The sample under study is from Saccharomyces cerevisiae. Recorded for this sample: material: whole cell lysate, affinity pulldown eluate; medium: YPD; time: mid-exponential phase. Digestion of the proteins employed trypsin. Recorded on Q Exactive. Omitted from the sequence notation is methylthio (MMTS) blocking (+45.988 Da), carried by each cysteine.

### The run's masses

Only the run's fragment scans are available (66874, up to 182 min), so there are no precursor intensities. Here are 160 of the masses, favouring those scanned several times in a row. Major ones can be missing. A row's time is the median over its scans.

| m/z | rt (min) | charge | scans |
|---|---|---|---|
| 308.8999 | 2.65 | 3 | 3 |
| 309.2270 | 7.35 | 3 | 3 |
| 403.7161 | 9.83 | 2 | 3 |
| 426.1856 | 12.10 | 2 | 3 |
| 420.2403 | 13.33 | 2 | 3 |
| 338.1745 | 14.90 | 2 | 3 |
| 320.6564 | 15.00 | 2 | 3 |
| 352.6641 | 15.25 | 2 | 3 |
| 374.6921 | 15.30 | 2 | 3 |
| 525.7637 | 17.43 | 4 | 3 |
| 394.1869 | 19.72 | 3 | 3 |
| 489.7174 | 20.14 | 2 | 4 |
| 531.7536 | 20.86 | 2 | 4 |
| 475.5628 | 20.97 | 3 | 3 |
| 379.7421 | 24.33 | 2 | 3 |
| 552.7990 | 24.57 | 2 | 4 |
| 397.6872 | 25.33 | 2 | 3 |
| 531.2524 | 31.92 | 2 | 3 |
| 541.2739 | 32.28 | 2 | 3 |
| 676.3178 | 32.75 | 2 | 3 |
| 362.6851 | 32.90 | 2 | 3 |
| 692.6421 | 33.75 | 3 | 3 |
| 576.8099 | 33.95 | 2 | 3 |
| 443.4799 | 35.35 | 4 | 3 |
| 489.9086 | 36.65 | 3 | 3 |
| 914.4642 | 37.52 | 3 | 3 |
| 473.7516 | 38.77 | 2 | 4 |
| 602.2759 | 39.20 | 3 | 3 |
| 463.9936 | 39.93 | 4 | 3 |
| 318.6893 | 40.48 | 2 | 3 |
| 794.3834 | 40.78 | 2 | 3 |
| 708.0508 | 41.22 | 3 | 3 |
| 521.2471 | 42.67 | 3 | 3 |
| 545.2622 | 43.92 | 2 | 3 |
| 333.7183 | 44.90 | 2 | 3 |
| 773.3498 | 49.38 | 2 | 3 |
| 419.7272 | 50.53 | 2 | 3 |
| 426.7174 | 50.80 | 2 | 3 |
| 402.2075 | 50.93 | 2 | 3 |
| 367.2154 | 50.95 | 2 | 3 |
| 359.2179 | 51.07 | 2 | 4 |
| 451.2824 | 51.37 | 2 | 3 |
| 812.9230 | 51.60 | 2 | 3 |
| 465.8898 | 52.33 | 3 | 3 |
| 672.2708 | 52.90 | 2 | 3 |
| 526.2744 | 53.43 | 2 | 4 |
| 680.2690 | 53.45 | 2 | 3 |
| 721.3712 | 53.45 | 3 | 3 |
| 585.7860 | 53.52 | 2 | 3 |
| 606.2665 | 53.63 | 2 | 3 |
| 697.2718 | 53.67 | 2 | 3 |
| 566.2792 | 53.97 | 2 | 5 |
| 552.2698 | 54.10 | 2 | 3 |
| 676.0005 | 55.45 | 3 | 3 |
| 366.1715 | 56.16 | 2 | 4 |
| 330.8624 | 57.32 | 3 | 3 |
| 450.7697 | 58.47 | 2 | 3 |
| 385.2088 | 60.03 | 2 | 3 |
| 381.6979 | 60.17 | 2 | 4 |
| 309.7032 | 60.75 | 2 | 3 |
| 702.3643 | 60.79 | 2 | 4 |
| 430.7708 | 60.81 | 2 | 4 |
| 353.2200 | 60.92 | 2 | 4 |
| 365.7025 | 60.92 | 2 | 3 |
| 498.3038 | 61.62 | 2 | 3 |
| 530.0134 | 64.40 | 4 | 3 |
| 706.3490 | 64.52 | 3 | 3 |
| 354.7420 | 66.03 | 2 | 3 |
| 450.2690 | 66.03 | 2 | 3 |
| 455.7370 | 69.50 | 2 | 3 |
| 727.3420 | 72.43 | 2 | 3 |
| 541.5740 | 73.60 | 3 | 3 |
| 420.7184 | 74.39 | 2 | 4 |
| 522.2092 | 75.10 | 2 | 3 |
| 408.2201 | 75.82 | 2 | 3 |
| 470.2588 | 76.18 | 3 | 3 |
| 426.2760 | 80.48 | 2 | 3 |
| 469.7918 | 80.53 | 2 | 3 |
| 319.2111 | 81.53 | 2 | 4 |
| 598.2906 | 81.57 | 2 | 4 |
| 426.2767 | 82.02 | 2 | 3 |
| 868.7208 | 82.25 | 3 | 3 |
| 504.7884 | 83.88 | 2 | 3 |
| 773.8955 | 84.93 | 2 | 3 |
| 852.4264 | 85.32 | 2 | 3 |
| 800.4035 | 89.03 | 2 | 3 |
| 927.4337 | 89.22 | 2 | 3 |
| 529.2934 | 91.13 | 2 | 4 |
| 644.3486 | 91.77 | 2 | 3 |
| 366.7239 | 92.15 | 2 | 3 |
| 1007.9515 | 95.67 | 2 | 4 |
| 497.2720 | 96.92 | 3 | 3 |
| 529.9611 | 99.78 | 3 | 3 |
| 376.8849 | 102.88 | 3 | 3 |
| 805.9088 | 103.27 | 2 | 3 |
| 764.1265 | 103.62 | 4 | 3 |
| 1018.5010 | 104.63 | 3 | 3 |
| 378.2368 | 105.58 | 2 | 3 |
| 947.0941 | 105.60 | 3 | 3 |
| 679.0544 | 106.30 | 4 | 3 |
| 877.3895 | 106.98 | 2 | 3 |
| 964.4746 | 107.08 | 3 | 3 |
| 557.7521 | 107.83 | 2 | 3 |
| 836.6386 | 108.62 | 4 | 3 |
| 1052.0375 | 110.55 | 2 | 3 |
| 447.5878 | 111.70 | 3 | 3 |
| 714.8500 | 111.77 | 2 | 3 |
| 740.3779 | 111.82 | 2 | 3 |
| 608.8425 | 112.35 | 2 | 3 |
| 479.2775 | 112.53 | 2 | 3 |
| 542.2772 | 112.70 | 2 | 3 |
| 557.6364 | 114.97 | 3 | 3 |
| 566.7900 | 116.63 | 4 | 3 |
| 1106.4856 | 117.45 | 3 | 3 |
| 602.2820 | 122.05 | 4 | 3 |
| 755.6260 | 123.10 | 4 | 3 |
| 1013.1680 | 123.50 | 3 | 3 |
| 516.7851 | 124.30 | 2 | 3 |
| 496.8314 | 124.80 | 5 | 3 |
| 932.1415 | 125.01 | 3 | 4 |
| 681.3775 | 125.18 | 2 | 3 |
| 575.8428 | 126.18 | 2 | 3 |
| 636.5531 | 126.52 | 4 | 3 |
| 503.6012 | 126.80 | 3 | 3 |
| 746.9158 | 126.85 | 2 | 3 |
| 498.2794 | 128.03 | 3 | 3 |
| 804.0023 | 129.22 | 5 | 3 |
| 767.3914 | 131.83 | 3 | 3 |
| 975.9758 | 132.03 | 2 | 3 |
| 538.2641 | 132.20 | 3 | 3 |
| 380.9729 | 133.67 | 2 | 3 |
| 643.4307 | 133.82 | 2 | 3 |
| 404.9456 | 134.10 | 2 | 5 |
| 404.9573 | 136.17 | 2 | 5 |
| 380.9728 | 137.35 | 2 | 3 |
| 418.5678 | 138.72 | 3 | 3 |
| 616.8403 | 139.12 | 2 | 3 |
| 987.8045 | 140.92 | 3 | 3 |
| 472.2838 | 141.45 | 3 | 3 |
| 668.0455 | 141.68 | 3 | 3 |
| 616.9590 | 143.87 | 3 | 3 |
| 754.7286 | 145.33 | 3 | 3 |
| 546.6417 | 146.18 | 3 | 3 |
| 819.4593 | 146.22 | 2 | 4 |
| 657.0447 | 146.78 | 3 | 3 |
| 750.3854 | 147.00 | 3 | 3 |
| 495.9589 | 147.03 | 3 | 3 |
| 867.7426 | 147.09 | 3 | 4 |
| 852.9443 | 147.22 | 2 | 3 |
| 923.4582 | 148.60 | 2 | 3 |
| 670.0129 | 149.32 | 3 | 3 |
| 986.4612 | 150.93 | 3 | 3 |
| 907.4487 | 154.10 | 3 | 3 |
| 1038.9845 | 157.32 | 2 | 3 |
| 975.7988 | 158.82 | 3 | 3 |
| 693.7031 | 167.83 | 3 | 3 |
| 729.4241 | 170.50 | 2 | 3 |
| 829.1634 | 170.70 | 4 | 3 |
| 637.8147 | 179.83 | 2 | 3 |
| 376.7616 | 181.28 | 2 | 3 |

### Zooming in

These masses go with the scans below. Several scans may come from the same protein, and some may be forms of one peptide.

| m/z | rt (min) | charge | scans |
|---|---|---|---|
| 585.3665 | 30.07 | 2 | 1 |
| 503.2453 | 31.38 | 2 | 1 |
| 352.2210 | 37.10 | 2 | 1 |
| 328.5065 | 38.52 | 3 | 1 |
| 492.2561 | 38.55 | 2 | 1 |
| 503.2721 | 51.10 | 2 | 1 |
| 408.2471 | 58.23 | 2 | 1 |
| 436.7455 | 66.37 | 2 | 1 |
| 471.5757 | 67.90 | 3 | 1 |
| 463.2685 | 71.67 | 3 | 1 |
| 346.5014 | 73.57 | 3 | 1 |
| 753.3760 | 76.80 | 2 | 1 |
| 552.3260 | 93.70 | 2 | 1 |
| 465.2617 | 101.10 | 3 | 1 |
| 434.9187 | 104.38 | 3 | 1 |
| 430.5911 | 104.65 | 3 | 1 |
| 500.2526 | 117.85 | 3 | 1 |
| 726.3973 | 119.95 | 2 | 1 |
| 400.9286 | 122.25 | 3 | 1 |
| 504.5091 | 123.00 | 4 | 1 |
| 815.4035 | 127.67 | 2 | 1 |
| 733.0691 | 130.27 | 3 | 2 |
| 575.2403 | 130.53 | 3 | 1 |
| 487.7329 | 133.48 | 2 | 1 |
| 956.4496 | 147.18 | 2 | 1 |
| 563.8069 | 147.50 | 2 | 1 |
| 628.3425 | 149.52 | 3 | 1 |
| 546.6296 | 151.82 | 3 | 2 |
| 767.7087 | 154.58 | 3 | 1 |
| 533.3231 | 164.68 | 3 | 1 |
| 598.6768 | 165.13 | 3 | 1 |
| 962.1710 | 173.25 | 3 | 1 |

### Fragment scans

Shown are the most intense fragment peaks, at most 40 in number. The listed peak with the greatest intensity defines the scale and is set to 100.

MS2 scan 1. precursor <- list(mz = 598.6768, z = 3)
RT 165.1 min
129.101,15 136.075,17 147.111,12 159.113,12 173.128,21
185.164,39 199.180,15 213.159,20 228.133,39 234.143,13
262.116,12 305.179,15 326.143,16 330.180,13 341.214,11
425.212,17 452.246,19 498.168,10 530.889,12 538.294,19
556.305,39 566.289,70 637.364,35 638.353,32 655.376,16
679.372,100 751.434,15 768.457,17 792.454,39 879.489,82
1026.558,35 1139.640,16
Ion assignments:
y1 +K: 147.11
y2 +S: 234.14
y3 +A: 305.18
y4 +F: 452.25
y5 +N: 566.29
y6 +I: 679.37
y7 +L: 792.45
y8 +S: 879.49
y9 +F: 1026.56
y10 +L: 1139.64
b2 +IV: 213.16
b3 +Q: 341.21
b5 +NT: 556.31
b6 +V: 655.38
b7 +L: 768.46
y1-H2O: 129.10
b5-H2O: 538.29
b6-H2O: 637.36
b6-NH3: 638.35
b7-NH3: 751.43
a2: 185.16
int(VQ): 228.13
int(NF): 262.12
Top hit: IVQNTVLFSLINFASK
Estimated probability: 99%
Also possible: none
Source protein: AP-2 complex subunit alpha (APL3, P38065)

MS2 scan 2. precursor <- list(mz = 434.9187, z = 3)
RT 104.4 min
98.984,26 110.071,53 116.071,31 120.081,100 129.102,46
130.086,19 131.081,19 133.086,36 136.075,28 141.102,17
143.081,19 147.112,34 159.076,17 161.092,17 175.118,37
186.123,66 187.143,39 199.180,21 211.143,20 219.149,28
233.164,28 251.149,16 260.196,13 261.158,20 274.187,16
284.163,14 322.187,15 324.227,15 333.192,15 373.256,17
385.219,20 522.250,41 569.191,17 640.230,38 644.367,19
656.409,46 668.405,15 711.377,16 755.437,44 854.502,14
Ion assignments:
y1 +K: 147.11
y3 +HT: 385.22
y6 +GII: 668.41
y7 +S: 755.44
y8 +V: 854.50
y1-H2O: 129.10
y1-NH3: 130.09
y2-NH3^2: 116.07
b3-H2O: 284.16
a2: 161.09
imm H: 110.07
imm F: 120.08
Top hit: STLFVSGIIHTK
Estimated probability: 90%
Also possible: none
Source protein: AP-2 complex subunit alpha (APL3, P38065)

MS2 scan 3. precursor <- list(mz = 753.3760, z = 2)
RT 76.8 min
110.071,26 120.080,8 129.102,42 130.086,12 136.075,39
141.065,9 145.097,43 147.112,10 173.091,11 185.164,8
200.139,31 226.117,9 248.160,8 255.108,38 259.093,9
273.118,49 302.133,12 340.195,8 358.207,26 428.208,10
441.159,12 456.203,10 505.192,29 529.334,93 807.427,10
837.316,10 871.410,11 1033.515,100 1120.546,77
Ion assignments:
y1 +K: 147.11
y5: 529.33
y7 +YD: 807.43
y9 +PE: 1033.52
y10 +S: 1120.55
b3 +GTN: 273.12
y1-H2O: 129.10
y1-NH3: 130.09
y2-H2O: 200.14
b2-H2O: 141.07
b3-H2O: 255.11
b5-NH3: 456.20
int(PEYD): 505.19
imm Y: 136.08
Top hit: GTNISPEYDPTLAK
Estimated probability: 90%
Also possible: none
Source protein: Urea amidolyase (DUR1,2, P32528)

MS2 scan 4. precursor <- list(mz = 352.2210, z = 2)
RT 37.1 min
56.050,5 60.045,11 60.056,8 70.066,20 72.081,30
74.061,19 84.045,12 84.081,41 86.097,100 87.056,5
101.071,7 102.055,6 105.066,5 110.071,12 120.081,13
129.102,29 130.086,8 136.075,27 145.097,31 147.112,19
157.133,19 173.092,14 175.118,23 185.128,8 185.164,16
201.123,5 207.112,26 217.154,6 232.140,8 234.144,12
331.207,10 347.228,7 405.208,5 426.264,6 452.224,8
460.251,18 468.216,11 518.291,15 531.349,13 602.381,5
Ion assignments:
y1 +K: 147.11
y2 +S: 234.14
y3 +I: 347.23
y5 +AL: 531.35
y6 +A: 602.38
b2 +TA: 173.09
y1-H2O: 129.10
y1-NH3: 130.09
a1: 74.06
a2: 145.10
imm S: 60.05
imm K-NH3: 84.08
imm L/I: 86.10
Top hit: TAALISK
Estimated probability: 99%
Also possible: none
Source protein: Hexaprenyl pyrophosphate synthase, mitochondrial (COQ1, P18900)

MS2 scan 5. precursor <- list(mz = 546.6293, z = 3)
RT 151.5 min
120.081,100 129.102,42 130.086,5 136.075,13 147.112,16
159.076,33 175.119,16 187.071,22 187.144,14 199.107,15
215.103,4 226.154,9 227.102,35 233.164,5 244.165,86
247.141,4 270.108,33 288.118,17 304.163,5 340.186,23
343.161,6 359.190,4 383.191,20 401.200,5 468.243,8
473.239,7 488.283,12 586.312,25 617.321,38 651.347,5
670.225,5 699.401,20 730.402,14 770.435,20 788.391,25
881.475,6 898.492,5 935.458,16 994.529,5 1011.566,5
Ion assignments:
y1 +K: 147.11
y2 +P: 244.17
y3 +D: 359.19
y4 +N: 473.24
y5 +L: 586.31
y6 +L: 699.40
y7 +A: 770.44
y8 +Q: 898.49
y9 +L: 1011.57
b2 +DA: 187.07
b3 +T: 288.12
b4 +I: 401.20
y1-H2O: 129.10
y1-NH3: 130.09
y2-H2O: 226.15
y8-NH3: 881.48
b3-H2O: 270.11
b4-H2O: 383.19
a2: 159.08
int(PE-CO): 199.11
int(PE): 227.10
int(IPE): 340.19
int(LND): 343.16
int(PELQ): 468.24
Top hit: DATIPELQALLNDPK
Estimated probability: 99%
Also possible: none
Source protein: Deoxyhypusine hydroxylase (LIA1, P47120)

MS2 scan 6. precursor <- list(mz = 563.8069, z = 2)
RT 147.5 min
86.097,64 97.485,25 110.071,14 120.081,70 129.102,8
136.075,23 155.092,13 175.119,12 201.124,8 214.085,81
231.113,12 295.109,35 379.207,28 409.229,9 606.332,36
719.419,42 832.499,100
Ion assignments:
y1 +R: 175.12
y3 +GF: 379.21
y5 +NI: 606.33
y6 +L: 719.42
y7 +L: 832.50
b2 +FM[Oxidation]: 295.11
b2-CH4SO: 231.11
imm L/I: 86.10
imm F: 120.08
Top hit: FM[Oxidation]LLNIGFR
Estimated probability: 99%
Also possible: none
Source protein: Vacuole transporter chaperone complex subunit 5 (VTC5, P38966)

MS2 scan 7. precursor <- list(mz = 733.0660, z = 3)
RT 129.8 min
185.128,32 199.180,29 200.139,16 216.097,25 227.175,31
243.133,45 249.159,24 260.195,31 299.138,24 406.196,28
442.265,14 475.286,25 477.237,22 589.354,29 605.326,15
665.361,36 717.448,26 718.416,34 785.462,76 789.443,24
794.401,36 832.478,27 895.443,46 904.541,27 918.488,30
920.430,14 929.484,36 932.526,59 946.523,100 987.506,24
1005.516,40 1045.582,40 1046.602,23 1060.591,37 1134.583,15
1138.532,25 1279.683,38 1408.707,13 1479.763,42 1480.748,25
Ion assignments:
y2 +LK: 260.20
y5 +SEL: 589.35
y6 +K: 717.45
y7 +D: 832.48
y8 +N: 946.52
y9 +V: 1045.58
y11 +SF: 1279.68
y12 +E: 1408.71
y13 +A: 1479.76
b2 +KA: 200.14
b4 +IE: 442.27
b5 +Y: 605.33
b6 +I: 718.42
b7 +A: 789.44
b8 +E: 918.49
b9 +S: 1005.52
b13: 1480.75
y8-NH3: 929.48
b9-H2O: 987.51
b10-H2O: 1134.58
int(AI): 185.13
int(LL-CO): 199.18
int(LL): 227.18
int(IE): 243.13
int(IEY): 406.20
Top hit: KAIEYIAESFVNDKSELLK
Estimated probability: 99%
Also possible: none
Source protein: Deoxyhypusine hydroxylase (LIA1, P47120)

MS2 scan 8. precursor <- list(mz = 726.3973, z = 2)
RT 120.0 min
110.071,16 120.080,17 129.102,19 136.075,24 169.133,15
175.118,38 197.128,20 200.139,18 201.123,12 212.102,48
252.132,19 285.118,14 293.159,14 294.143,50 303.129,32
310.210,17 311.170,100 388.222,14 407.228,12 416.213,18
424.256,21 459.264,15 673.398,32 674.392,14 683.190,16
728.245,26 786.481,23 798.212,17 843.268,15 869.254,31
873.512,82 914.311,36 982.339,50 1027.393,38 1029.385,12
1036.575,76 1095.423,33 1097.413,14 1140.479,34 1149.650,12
Ion assignments:
y1 +R: 175.12
y4 +ANV: 459.26
y6 +TI: 673.40
y7 +L: 786.48
y8 +S: 873.51
y9 +Y: 1036.58
y10 +L: 1149.65
b3 +STN: 303.13
b4 +L: 416.21
b3-H2O: 285.12
imm Y: 136.08
Top hit: STNLYSLTIANVR
Estimated probability: 99%
Also possible: none
Source protein: Protein NUD1 (NUD1, P32336)

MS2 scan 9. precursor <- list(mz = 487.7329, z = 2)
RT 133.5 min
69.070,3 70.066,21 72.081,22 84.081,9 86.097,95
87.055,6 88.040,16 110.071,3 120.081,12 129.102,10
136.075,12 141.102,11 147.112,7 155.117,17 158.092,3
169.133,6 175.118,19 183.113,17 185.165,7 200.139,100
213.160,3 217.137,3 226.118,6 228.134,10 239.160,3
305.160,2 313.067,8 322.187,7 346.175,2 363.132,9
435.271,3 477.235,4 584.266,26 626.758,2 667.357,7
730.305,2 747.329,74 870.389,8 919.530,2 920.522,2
Ion assignments:
y1 +R: 175.12
y2 +F: 322.19
y3 +L: 435.27
y4 +C: 584.27
y5 +Y: 747.33
b2 +NI: 228.13
y1-NH3: 158.09
y2-NH3: 305.16
y5-NH3: 730.31
a1: 87.06
a2: 200.14
int(YC): 313.07
imm L/I: 86.10
imm F: 120.08
imm Y: 136.08
Top hit: NIYCLFR
Estimated probability: 99%
Also possible: none
Source protein: Nuclear polyadenylated RNA-binding protein NAB2 (NAB2, P32505)

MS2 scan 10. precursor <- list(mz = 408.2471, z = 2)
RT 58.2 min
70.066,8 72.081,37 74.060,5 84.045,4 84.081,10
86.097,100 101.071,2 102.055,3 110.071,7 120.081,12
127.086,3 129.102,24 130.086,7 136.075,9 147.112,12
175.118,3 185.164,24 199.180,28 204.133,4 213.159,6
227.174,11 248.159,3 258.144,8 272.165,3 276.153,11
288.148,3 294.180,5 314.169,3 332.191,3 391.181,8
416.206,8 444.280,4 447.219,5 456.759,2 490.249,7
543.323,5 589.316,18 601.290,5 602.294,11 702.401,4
Ion assignments:
y1 +K: 147.11
y2 +E: 276.15
y3 +D: 391.18
y4 +V: 490.25
y5 +V: 589.32
y6 +L: 702.40
b2 +LL: 227.17
y1-H2O: 129.10
y1-NH3: 130.09
y2-H2O: 258.14
a2: 199.18
int(LV-CO): 185.16
int(LV): 213.16
int(VVD): 314.17
imm V: 72.08
imm E-H2O: 84.05
imm K-NH3: 84.08
imm L/I: 86.10
imm E: 102.06
Top hit: LLVVDEK
Estimated probability: 95%
Also possible: none
Source protein: Inosine-5'-monophosphate dehydrogenase 2 (IMD2, P38697) (or a close relative)

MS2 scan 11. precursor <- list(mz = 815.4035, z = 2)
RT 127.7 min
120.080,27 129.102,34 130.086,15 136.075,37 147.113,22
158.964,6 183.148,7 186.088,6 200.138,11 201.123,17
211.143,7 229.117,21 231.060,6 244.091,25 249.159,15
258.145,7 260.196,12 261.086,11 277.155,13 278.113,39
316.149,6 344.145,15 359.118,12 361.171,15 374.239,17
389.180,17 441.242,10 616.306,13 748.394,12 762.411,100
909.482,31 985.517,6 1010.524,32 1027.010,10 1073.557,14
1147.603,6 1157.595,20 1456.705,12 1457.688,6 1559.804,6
Ion assignments:
y1 +K: 147.11
y2 +L: 260.20
y3 +N: 374.24
y6 +PYQ: 762.41
y7 +F: 909.48
y8 +T: 1010.52
y9 +F: 1157.60
b2 +LD: 229.12
b3 +D: 344.15
y1-H2O: 129.10
y1-NH3: 130.09
a2: 201.12
a3: 316.15
int(DD): 231.06
int(DQ): 244.09
int(DDQ): 359.12
int(PYQ): 389.18
int(PYQNL): 616.31
imm F: 120.08
imm Y: 136.08
Top hit: LDDQFTFPYQNLK picked at isotope +1
Estimated probability: 99%
Also possible: none
Source protein: Protein NUD1 (NUD1, P32336)

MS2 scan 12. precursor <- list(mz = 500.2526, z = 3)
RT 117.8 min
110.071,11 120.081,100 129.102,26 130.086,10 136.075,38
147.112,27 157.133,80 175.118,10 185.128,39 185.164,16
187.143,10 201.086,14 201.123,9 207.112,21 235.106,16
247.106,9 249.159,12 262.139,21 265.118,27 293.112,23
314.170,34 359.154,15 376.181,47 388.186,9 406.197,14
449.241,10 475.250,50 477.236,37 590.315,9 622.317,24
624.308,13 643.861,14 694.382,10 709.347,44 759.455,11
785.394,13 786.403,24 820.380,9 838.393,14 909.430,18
Ion assignments:
y1 +K: 147.11
y2 +D: 262.14
y3 +N: 376.18
y4 +V: 475.25
y5 +F: 622.32
y6 +S: 709.35
y7 +E: 838.39
y8 +A: 909.43
b2 +AI: 185.13
b3 +E: 314.17
b4 +Y: 477.24
b5 +I: 590.32
y1-H2O: 129.10
y1-NH3: 130.09
y3-NH3: 359.15
y7-H2O: 820.38
a2: 157.13
a4: 449.24
int(AE): 201.09
int(SF-CO): 207.11
int(SF): 235.11
int(EY-CO): 265.12
int(EY): 293.11
int(IEY-H2O): 388.19
int(IEY): 406.20
imm F: 120.08
imm Y: 136.08
Top hit: AIEYIAESFVNDK
Estimated probability: 99%
Also possible: none
Source protein: Deoxyhypusine hydroxylase (LIA1, P47120)

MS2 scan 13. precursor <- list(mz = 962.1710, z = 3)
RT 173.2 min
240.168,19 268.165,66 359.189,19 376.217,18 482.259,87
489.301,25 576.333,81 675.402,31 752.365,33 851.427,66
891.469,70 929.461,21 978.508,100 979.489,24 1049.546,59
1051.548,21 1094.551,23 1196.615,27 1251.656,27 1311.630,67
Ion assignments:
y3 +QTK: 376.22
y4 +L: 489.30
y5 +S: 576.33
y6 +V: 675.40
y8 +SE: 891.47
y9 +S: 978.51
y10 +A: 1049.55
y11 +F: 1196.62
y12 +D: 1311.63
b10: 1094.55
y3-NH3: 359.19
int(LPG): 268.17
int(PGLVD): 482.26
Top hit: GGLTYNDFLILPGLVDFASSEVSLQTK
Estimated probability: 90%
Also possible: none
Source protein: Inosine-5'-monophosphate dehydrogenase 2 (IMD2, P38697)

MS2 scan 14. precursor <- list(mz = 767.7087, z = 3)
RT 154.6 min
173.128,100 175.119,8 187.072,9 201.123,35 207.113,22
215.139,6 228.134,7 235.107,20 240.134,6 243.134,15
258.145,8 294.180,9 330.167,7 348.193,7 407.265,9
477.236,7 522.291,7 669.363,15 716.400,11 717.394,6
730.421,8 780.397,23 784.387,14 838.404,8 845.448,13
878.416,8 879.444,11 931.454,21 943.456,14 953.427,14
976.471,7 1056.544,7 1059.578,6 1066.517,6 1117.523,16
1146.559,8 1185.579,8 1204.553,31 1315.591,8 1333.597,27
Ion assignments:
y1 +R: 175.12
y7: 838.40
y8 +D: 953.43
y9 +L: 1066.52
b7: 878.42
y16-NH3^2: 976.47
Top hit: FPSHFVYIDQLDNDFSSLR picked at isotope +1
Estimated probability: 90%
Also possible: none
Source protein: Dynein heavy chain, cytoplasmic (DYN1, P36022)

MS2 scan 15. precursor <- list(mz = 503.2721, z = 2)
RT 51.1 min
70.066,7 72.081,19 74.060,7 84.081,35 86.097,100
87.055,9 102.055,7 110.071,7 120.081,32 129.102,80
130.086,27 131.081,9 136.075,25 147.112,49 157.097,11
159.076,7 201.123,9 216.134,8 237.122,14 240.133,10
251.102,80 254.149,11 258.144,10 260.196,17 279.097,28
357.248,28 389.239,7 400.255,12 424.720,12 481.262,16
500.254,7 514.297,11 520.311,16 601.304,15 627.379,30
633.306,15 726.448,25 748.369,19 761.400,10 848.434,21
Ion assignments:
y1 +K: 147.11
y2 +I: 260.20
y3 +P: 357.25
y4 +Y: 520.31
b2 +GT: 159.08
y1-H2O: 129.10
y1-NH3: 130.09
a2: 131.08
imm P: 70.07
imm V: 72.08
imm T: 74.06
imm K-NH3: 84.08
imm L/I: 86.10
imm N: 87.06
imm Y: 136.08
Top hit: GTNNVYPIK
Estimated probability: 99%
Also possible: none
Source protein: Sec sixty-one protein homolog (SSH1, P38353)

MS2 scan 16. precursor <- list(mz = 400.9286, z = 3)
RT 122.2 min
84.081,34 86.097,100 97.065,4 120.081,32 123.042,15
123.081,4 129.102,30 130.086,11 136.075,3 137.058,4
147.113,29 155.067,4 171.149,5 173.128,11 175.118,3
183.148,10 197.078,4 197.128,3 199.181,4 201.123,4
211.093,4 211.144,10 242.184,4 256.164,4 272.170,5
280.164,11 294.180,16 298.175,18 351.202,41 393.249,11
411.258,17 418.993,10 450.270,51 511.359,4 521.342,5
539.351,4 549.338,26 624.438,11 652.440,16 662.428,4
Ion assignments:
y1 +K: 147.11
y2 +F: 294.18
y3 +G: 351.20
y4 +V: 450.27
y5 +V: 549.34
y6 +L: 662.43
b2 +KI: 242.18
b5 +PIS: 539.35
b6 +L: 652.44
y1-H2O: 129.10
y1-NH3: 130.09
b5-H2O: 521.34
a5: 511.36
int(IS-CO): 173.13
int(IP-CO): 183.15
int(IS): 201.12
int(IP): 211.14
int(VVG): 256.16
int(PIS-H2O): 280.16
int(PIS): 298.18
int(IPIS): 411.26
imm K-NH3: 84.08
imm L/I: 86.10
imm F: 120.08
Top hit: KIPISLVVGFK
Estimated probability: 99%
Also possible: none
Source protein: Proteasome chaperone 4 (POC4, Q12245)

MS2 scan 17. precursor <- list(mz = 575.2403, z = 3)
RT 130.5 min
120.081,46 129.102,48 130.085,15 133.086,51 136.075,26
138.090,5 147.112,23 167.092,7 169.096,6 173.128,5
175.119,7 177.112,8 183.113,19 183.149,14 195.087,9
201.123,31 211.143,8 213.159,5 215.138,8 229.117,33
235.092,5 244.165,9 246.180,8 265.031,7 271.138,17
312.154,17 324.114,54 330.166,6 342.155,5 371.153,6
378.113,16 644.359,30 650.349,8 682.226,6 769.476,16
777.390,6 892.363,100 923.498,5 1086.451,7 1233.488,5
Ion assignments:
y1 +R: 175.12
y2 +C: 324.11
y5 +NED: 682.23
y7 +PI: 892.36
y9 +GH: 1086.45
b2 +ID: 229.12
b3 +C: 378.11
a2: 201.12
int(GH-CO): 167.09
int(PI-CO): 183.15
int(GH): 195.09
int(PI): 211.14
int(DC): 265.03
int(FGH): 342.16
imm F: 120.08
Top hit: IDCLFGHPINEDCR
Estimated probability: 99%
Also possible: none
Source protein: Nuclear polyadenylated RNA-binding protein NAB2 (NAB2, P32505)

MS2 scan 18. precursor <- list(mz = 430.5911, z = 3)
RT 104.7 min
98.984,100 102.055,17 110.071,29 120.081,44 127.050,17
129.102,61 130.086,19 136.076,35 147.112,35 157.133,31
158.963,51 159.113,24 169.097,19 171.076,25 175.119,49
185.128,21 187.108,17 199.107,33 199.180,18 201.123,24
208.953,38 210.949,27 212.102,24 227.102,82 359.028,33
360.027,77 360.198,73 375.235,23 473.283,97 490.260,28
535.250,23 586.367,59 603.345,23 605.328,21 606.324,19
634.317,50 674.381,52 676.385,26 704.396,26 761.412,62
Ion assignments:
y1 +R: 175.12
y3 +AN: 360.20
y4 +I: 473.28
y5 +L: 586.37
b5: 605.33
b6 +V: 704.40
imm F: 120.08
Top hit: KLFDTVLIANR
Estimated probability: 99%
Also possible: none
Source protein: Urea amidolyase (DUR1,2, P32528)

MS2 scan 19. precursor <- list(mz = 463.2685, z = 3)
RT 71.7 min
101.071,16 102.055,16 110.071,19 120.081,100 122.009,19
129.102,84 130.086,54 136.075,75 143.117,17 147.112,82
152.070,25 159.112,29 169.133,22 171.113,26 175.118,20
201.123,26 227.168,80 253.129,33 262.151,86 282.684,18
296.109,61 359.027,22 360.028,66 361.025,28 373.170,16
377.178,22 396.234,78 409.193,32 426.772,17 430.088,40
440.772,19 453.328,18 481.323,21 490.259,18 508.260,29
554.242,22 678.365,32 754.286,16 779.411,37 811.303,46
Ion assignments:
y1 +K: 147.11
y2 +C: 296.11
y3 +L: 409.19
y4 +V: 508.26
y6 +GI: 678.37
y7 +T: 779.41
b4: 481.32
b8^2: 440.77
y1-H2O: 129.10
y1-NH3: 130.09
a4: 453.33
imm Q: 101.07
Top hit: RKPVQTGIVLCK
Estimated probability: 99%
Also possible: none
Source protein: Nuclear polyadenylated RNA-binding protein NAB2 (NAB2, P32505)

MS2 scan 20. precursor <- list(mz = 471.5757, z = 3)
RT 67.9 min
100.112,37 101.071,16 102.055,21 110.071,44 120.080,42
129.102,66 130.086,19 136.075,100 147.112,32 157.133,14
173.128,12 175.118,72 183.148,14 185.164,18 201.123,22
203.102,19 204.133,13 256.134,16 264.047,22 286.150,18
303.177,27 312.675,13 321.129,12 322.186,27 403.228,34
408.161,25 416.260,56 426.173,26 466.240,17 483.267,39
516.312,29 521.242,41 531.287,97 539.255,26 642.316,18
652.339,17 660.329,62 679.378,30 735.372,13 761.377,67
Ion assignments:
y1 +R: 175.12
y2 +Q: 303.18
y3 +L: 416.26
y4 +D: 531.29
y5 +E: 660.33
y6 +T: 761.38
b4: 426.17
b5 +I: 539.26
b6 +L: 652.34
y2-NH3: 286.15
y5-H2O: 642.32
b3-H2O: 321.13
b4-H2O: 408.16
b5-H2O: 521.24
b7-H2O: 735.37
int(SI-CO): 173.13
int(SI): 201.12
imm Q: 101.07
imm E: 102.06
imm H: 110.07
Top hit: SNHSILTEDLQR
Estimated probability: 99%
Also possible: none
Source protein: AP-2 complex subunit alpha (APL3, P38065)

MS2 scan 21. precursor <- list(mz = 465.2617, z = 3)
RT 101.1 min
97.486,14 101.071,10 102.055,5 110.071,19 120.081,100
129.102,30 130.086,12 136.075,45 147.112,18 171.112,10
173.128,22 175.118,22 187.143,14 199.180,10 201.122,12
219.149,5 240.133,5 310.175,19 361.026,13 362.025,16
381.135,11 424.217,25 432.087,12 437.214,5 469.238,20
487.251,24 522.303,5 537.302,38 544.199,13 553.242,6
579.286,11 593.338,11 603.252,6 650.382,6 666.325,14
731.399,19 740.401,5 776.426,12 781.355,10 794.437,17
Ion assignments:
y1 +K: 147.11
y2 +Y: 310.18
y3 +N: 424.22
y4 +L: 537.30
y5 +L: 650.38
y7 +GS: 794.44
b5: 487.25
y1-H2O: 129.10
y1-NH3: 130.09
y7-H2O: 776.43
b5-H2O: 469.24
imm E: 102.06
imm Y: 136.08
Top hit: KAAESLGSLLNYK
Estimated probability: 99%
Also possible: none
Source protein: Urea amidolyase (DUR1,2, P32528)

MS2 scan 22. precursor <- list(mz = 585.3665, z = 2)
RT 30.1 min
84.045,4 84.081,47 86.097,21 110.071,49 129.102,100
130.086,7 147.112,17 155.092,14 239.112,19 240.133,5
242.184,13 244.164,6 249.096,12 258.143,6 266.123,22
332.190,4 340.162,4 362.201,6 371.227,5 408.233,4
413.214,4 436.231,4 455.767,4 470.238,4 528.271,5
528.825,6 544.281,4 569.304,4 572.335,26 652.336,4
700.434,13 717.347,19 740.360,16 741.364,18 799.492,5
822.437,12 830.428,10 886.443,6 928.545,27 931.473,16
Ion assignments:
y1 +K: 147.11
y3 +SQ: 362.20
y5 +PI: 572.34
y6 +K: 700.43
y7 +V: 799.49
y8 +E: 928.55
y9^2 +K: 528.83
b2 +IK: 242.18
b3 +E: 371.23
y1-H2O: 129.10
y1-NH3: 130.09
y2-NH3: 258.14
y8-H2O^2: 455.77
imm E-H2O: 84.05
imm K-NH3: 84.08
imm L/I: 86.10
Top hit: IKEVKPISQK
Estimated probability: 99%
Also possible: none
Source protein: Nuclear polyadenylated RNA-binding protein NAB2 (NAB2, P32505)

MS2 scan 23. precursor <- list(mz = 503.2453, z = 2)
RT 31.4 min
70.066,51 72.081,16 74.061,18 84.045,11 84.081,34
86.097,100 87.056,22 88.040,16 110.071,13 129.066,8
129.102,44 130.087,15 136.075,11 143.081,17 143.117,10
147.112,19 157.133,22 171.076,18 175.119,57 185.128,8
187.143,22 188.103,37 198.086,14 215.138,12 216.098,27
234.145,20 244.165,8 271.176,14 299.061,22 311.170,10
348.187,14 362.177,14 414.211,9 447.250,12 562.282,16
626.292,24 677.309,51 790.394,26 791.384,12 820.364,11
Ion assignments:
y1 +K: 147.11
y2 +S: 234.15
y3 +N: 348.19
y5 +DV: 562.28
y6 +D: 677.31
y7 +I: 790.39
b2 +NT: 216.10
y1-H2O: 129.10
y1-NH3: 130.09
b2-H2O: 198.09
b3-H2O: 311.17
a1: 87.06
a2: 188.10
int(TI-CO): 187.14
int(TI): 215.14
imm V: 72.08
imm T: 74.06
imm K-NH3: 84.08
imm L/I: 86.10
imm D: 88.04
Top hit: NTIDDVNSK
Estimated probability: 99%
Also possible: none
Source protein: AP-2 complex subunit alpha (APL3, P38065)

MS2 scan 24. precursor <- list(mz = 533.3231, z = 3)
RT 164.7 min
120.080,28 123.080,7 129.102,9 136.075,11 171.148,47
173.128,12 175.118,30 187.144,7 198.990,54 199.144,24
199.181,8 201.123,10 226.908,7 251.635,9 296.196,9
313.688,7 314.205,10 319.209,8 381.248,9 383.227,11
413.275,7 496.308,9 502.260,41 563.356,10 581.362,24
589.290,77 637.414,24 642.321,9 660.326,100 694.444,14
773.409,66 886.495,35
Ion assignments:
y1 +R: 175.12
y4 +PTE: 502.26
y4^2: 251.64
y5 +S: 589.29
y6 +A: 660.33
y7 +I: 773.41
y8 +L: 886.50
b2 +VV: 199.14
y6-H2O: 642.32
b4-H2O: 381.25
b6-H2O: 581.36
b7-H2O: 694.44
a2: 171.15
int(SL-CO): 173.13
int(SL): 201.12
int(SLL-H2O): 296.20
int(SLL): 314.21
int(VSLL): 413.28
Top hit: VVSLLSILIASPTER
Estimated probability: 99%
Also possible: none
Source protein: AP-2 complex subunit alpha (APL3, P38065)

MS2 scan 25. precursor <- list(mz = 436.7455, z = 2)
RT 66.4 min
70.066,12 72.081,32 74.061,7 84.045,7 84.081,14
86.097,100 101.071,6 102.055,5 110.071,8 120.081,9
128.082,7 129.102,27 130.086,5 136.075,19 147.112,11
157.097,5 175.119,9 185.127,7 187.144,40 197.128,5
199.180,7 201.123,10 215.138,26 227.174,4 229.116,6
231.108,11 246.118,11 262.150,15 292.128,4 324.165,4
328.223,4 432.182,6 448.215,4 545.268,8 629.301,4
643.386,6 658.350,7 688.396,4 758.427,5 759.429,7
Ion assignments: nothing assigned
Top hit: none found

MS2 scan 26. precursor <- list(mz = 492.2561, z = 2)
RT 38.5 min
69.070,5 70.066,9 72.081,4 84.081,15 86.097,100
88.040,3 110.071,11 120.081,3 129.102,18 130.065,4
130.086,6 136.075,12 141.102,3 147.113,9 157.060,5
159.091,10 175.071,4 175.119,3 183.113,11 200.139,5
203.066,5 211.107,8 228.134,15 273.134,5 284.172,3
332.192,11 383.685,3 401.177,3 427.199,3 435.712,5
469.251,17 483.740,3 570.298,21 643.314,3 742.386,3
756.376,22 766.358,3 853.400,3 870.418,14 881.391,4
Ion assignments:
y1 +K: 147.11
y4 +GGA: 332.19
y5 +H: 469.25
y6 +T: 570.30
y7 +W: 756.38
y8 +N: 870.42
y8^2: 435.71
b2 +IN: 228.13
b7: 766.36
b7^2: 383.69
y1-H2O: 129.10
y1-NH3: 130.09
y8-NH3: 853.40
y8-NH3^2: 427.20
b2-NH3: 211.11
a2: 200.14
prec-NH3^2: 483.74
imm K-NH3: 84.08
imm L/I: 86.10
imm H: 110.07
imm W: 159.09
Top hit: INWTHGGAK
Estimated probability: 99%
Also possible: none
Source protein: Deoxyhypusine hydroxylase (LIA1, P47120)

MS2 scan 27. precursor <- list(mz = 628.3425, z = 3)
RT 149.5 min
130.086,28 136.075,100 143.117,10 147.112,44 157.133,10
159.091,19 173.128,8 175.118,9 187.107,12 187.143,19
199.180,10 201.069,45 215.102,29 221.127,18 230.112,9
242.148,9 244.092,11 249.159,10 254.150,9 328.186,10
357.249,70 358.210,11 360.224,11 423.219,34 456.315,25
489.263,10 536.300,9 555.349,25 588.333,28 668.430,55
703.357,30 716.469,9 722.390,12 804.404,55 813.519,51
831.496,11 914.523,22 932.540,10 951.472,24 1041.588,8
Ion assignments:
y1 +K: 147.11
y3 +NV: 360.22
y4 +E: 489.26
y5 +V: 588.33
y6 +D: 703.36
y7 +T: 804.40
y8 +F: 951.47
b5: 555.35
b6 +L: 668.43
b7 +Y: 831.50
b8 +T: 932.54
y1-NH3: 130.09
b8-H2O: 914.52
int(VD-CO): 187.11
int(VD): 215.10
int(EN): 244.09
int(VDL): 328.19
imm Y: 136.08
Top hit: KVVDLLYTFTDVENVK
Estimated probability: 99%
Also possible: none
Source protein: AP-2 complex subunit alpha (APL3, P38065)

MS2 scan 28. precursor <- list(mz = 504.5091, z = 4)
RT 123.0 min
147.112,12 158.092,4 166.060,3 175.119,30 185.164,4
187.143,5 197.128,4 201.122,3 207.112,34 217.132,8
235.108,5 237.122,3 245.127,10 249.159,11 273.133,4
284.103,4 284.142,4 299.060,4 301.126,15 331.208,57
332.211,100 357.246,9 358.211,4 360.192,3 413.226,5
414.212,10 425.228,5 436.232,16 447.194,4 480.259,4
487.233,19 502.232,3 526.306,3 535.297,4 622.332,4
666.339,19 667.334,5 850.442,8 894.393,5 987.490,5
Ion assignments:
y1 +R: 175.12
y3 +NF: 436.23
y4 +V: 535.30
y5 +S: 622.33
y7 +DI: 850.44
y8 +H: 987.49
b3 +LYH: 414.21
y1-NH3: 158.09
a2: 249.16
int(PFEQ): 502.23
Top hit: LYHPFEQIHDISVNFR
Estimated probability: 90%
Also possible: none
Source protein: Dynein heavy chain, cytoplasmic (DYN1, P36022)

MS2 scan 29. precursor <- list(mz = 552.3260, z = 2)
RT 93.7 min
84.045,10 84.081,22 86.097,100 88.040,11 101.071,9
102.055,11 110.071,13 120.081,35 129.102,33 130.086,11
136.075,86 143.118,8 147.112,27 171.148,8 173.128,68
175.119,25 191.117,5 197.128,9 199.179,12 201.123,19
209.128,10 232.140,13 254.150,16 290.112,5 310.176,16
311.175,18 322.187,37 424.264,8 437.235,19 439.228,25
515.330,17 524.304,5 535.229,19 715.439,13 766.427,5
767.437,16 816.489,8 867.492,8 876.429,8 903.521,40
Ion assignments:
y1 +R: 175.12
y4 +VQL: 515.33
y6 +SI: 715.44
y7 +T: 816.49
y8 +S: 903.52
b2 +SI: 201.12
a2: 173.13
imm Q-NH3: 84.05
imm L/I: 86.10
imm Q: 101.07
Top hit: SISTSIVQLR
Estimated probability: 99%
Also possible: none
Source protein: Dynein heavy chain, cytoplasmic (DYN1, P36022)

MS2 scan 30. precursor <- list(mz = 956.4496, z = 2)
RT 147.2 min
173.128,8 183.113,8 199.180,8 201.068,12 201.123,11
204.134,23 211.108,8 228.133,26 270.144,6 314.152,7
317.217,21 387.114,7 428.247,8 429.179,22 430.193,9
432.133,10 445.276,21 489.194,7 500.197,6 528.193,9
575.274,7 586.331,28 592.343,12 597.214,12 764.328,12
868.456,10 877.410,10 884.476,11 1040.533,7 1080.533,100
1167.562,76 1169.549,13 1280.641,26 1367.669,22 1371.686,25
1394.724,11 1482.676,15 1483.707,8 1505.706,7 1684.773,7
Ion assignments:
y2 +GK: 204.13
y3 +L: 317.22
y4 +Q: 445.28
y5 +F: 592.34
y7 +EF: 868.46
y9 +PD: 1080.53
y10 +S: 1167.56
y11 +L: 1280.64
y12 +S: 1367.67
y15 +SDD: 1684.77
b2 +LN: 228.13
b4 +SD: 430.19
y4-NH3: 428.25
b2-NH3: 211.11
b5-NH3: 528.19
int(SL-CO): 173.13
int(SL-H2O): 183.11
int(SL): 201.12
int(NSDD): 432.13
int(PDEF): 489.19
Top hit: LNSDDSLSPDEFFQLGK
Estimated probability: 99%
Also possible: none
Source protein: Vacuole transporter chaperone complex subunit 5 (VTC5, P38966)

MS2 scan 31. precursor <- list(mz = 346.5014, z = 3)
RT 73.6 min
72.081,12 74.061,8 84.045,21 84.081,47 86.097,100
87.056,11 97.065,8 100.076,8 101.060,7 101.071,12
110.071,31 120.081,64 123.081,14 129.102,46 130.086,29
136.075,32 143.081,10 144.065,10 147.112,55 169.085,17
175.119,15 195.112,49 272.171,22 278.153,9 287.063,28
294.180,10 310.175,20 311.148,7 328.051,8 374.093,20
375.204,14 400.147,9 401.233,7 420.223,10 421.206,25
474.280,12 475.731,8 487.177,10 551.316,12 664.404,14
Ion assignments:
y1 +K: 147.11
y1^2: 74.06
y2 +Y: 310.18
y4 +LQ: 551.32
y5 +I: 664.40
y6^2 +H: 401.23
y7^2 +C: 475.73
b3 +SCH: 374.09
b4 +I: 487.18
y1-H2O: 129.10
y1-NH3: 130.09
y3-H2O: 420.22
y3-NH3: 421.21
int(CH): 287.06
int(CHI): 400.15
imm Q-NH3: 84.05
imm K-NH3: 84.08
imm L/I: 86.10
imm Q: 101.07
imm H: 110.07
imm Y: 136.08
Top hit: SCHILQYK
Estimated probability: 99%
Also possible: none
Source protein: Endoribonuclease YSH1 (YSH1, Q06224)

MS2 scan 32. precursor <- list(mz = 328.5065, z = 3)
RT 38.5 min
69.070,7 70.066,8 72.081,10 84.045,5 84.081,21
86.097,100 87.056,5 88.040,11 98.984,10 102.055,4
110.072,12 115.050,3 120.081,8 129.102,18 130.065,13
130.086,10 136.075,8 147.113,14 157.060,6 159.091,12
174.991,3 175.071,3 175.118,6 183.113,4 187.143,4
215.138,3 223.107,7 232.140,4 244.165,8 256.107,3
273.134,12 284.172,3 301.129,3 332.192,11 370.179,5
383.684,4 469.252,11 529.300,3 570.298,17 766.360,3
Same neutral mass as scan 26, in a different charge state and at about the same time. The peaks in common include scan 26's b7, b7^2, y1, y4, y5 and y6.
Ion assignments:
y1 +K: 147.11
y4 +GGA: 332.19
y5 +H: 469.25
y6 +T: 570.30
b7: 766.36
b7^2: 383.68
y1-H2O: 129.10
y1-NH3: 130.09
y7-NH3^2: 370.18
int(GG): 115.05
int(NW-CO): 273.13
int(NW): 301.13
imm K-NH3: 84.08
imm L/I: 86.10
imm N: 87.06
imm H: 110.07
imm W: 159.09
Top hit: INWTHGGAK
Estimated probability: 99%
Also possible: none
Source protein: Deoxyhypusine hydroxylase (LIA1, P47120)

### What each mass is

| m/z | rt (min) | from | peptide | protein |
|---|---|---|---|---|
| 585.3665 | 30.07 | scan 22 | IKEVKPISQK | NAB2 |
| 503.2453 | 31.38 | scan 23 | NTIDDVNSK | APL3 |
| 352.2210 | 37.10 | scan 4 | TAALISK | COQ1 |
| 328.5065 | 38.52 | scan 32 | INWTHGGAK | LIA1 |
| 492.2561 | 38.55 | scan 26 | INWTHGGAK | LIA1 |
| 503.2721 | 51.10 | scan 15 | GTNNVYPIK | SSH1 |
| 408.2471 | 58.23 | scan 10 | LLVVDEK | IMD2 (or a close relative) |
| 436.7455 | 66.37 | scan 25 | unknown | - |
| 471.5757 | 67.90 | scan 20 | SNHSILTEDLQR | APL3 |
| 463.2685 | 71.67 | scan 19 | RKPVQTGIVLCK | NAB2 |
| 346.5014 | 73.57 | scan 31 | SCHILQYK | YSH1 |
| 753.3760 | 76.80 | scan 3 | GTNISPEYDPTLAK | DUR1,2 |
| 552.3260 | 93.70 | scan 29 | SISTSIVQLR | DYN1 |
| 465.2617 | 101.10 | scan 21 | KAAESLGSLLNYK | DUR1,2 |
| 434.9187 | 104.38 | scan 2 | STLFVSGIIHTK | APL3 |
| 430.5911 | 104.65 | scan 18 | KLFDTVLIANR | DUR1,2 |
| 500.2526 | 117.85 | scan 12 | AIEYIAESFVNDK | LIA1 |
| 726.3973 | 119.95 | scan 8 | STNLYSLTIANVR | NUD1 |
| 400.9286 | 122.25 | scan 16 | KIPISLVVGFK | POC4 |
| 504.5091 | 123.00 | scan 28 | LYHPFEQIHDISVNFR | DYN1 |
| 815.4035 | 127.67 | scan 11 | LDDQFTFPYQNLK picked at isotope +1 | NUD1 |
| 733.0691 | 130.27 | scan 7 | KAIEYIAESFVNDKSELLK | LIA1 |
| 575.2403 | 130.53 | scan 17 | IDCLFGHPINEDCR | NAB2 |
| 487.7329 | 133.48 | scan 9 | NIYCLFR | NAB2 |
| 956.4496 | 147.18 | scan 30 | LNSDDSLSPDEFFQLGK | VTC5 |
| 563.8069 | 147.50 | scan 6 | FM[Oxidation]LLNIGFR | VTC5 |
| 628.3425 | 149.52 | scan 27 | KVVDLLYTFTDVENVK | APL3 |
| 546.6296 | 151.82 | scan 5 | DATIPELQALLNDPK | LIA1 |
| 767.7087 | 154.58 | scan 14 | FPSHFVYIDQLDNDFSSLR picked at isotope +1 | DYN1 |
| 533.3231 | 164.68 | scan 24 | VVSLLSILIASPTER | APL3 |
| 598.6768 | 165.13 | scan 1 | IVQNTVLFSLINFASK | APL3 |
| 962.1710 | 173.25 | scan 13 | GGLTYNDFLILPGLVDFASSEVSLQTK | IMD2 |

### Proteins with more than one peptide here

- Scans 1, 2, 20, 23, 24 and 27: 6 peptides of AP-2 complex subunit alpha (APL3, P38065). These scans cover residues 206-217, 302-316, 357-372, 444-459, 726-734 and 969-980 of its 1025 residues.
- Scans 3, 18 and 21: 3 peptides of Urea amidolyase (DUR1,2, P32528). These scans cover residues 631-641, 887-899 and 1004-1017 of its 1835 residues.
- Scans 5, 7, 12, 26 and 32: 4 peptides of Deoxyhypusine hydroxylase (LIA1, P47120). These scans cover residues 60-78, 153-161 and 185-199 of its 325 residues.
- Scans 6 and 30: 2 peptides of Vacuole transporter chaperone complex subunit 5 (VTC5, P38966). These scans cover residues 286-294 and 574-590 of its 869 residues.
- Scans 8 and 11: 2 peptides of Protein NUD1 (NUD1, P32336). These scans cover residues 688-700 and 741-753 of its 851 residues.
- Scans 9, 17, 19 and 22: 4 peptides of Nuclear polyadenylated RNA-binding protein NAB2 (NAB2, P32505). These scans cover residues 330-341, 392-401, 446-459 and 466-472 of its 525 residues.
- Scans 10 and 13: 2 peptides of Inosine-5'-monophosphate dehydrogenase 2 (IMD2, P38697). These scans cover residues 35-61 and 212-218 of its 523 residues. 1 of the peptides could also come from a close relative.
- Scans 14, 28 and 29: 3 peptides of Dynein heavy chain, cytoplasmic (DYN1, P36022). These scans cover residues 469-484, 620-629 and 1111-1129 of its 4092 residues.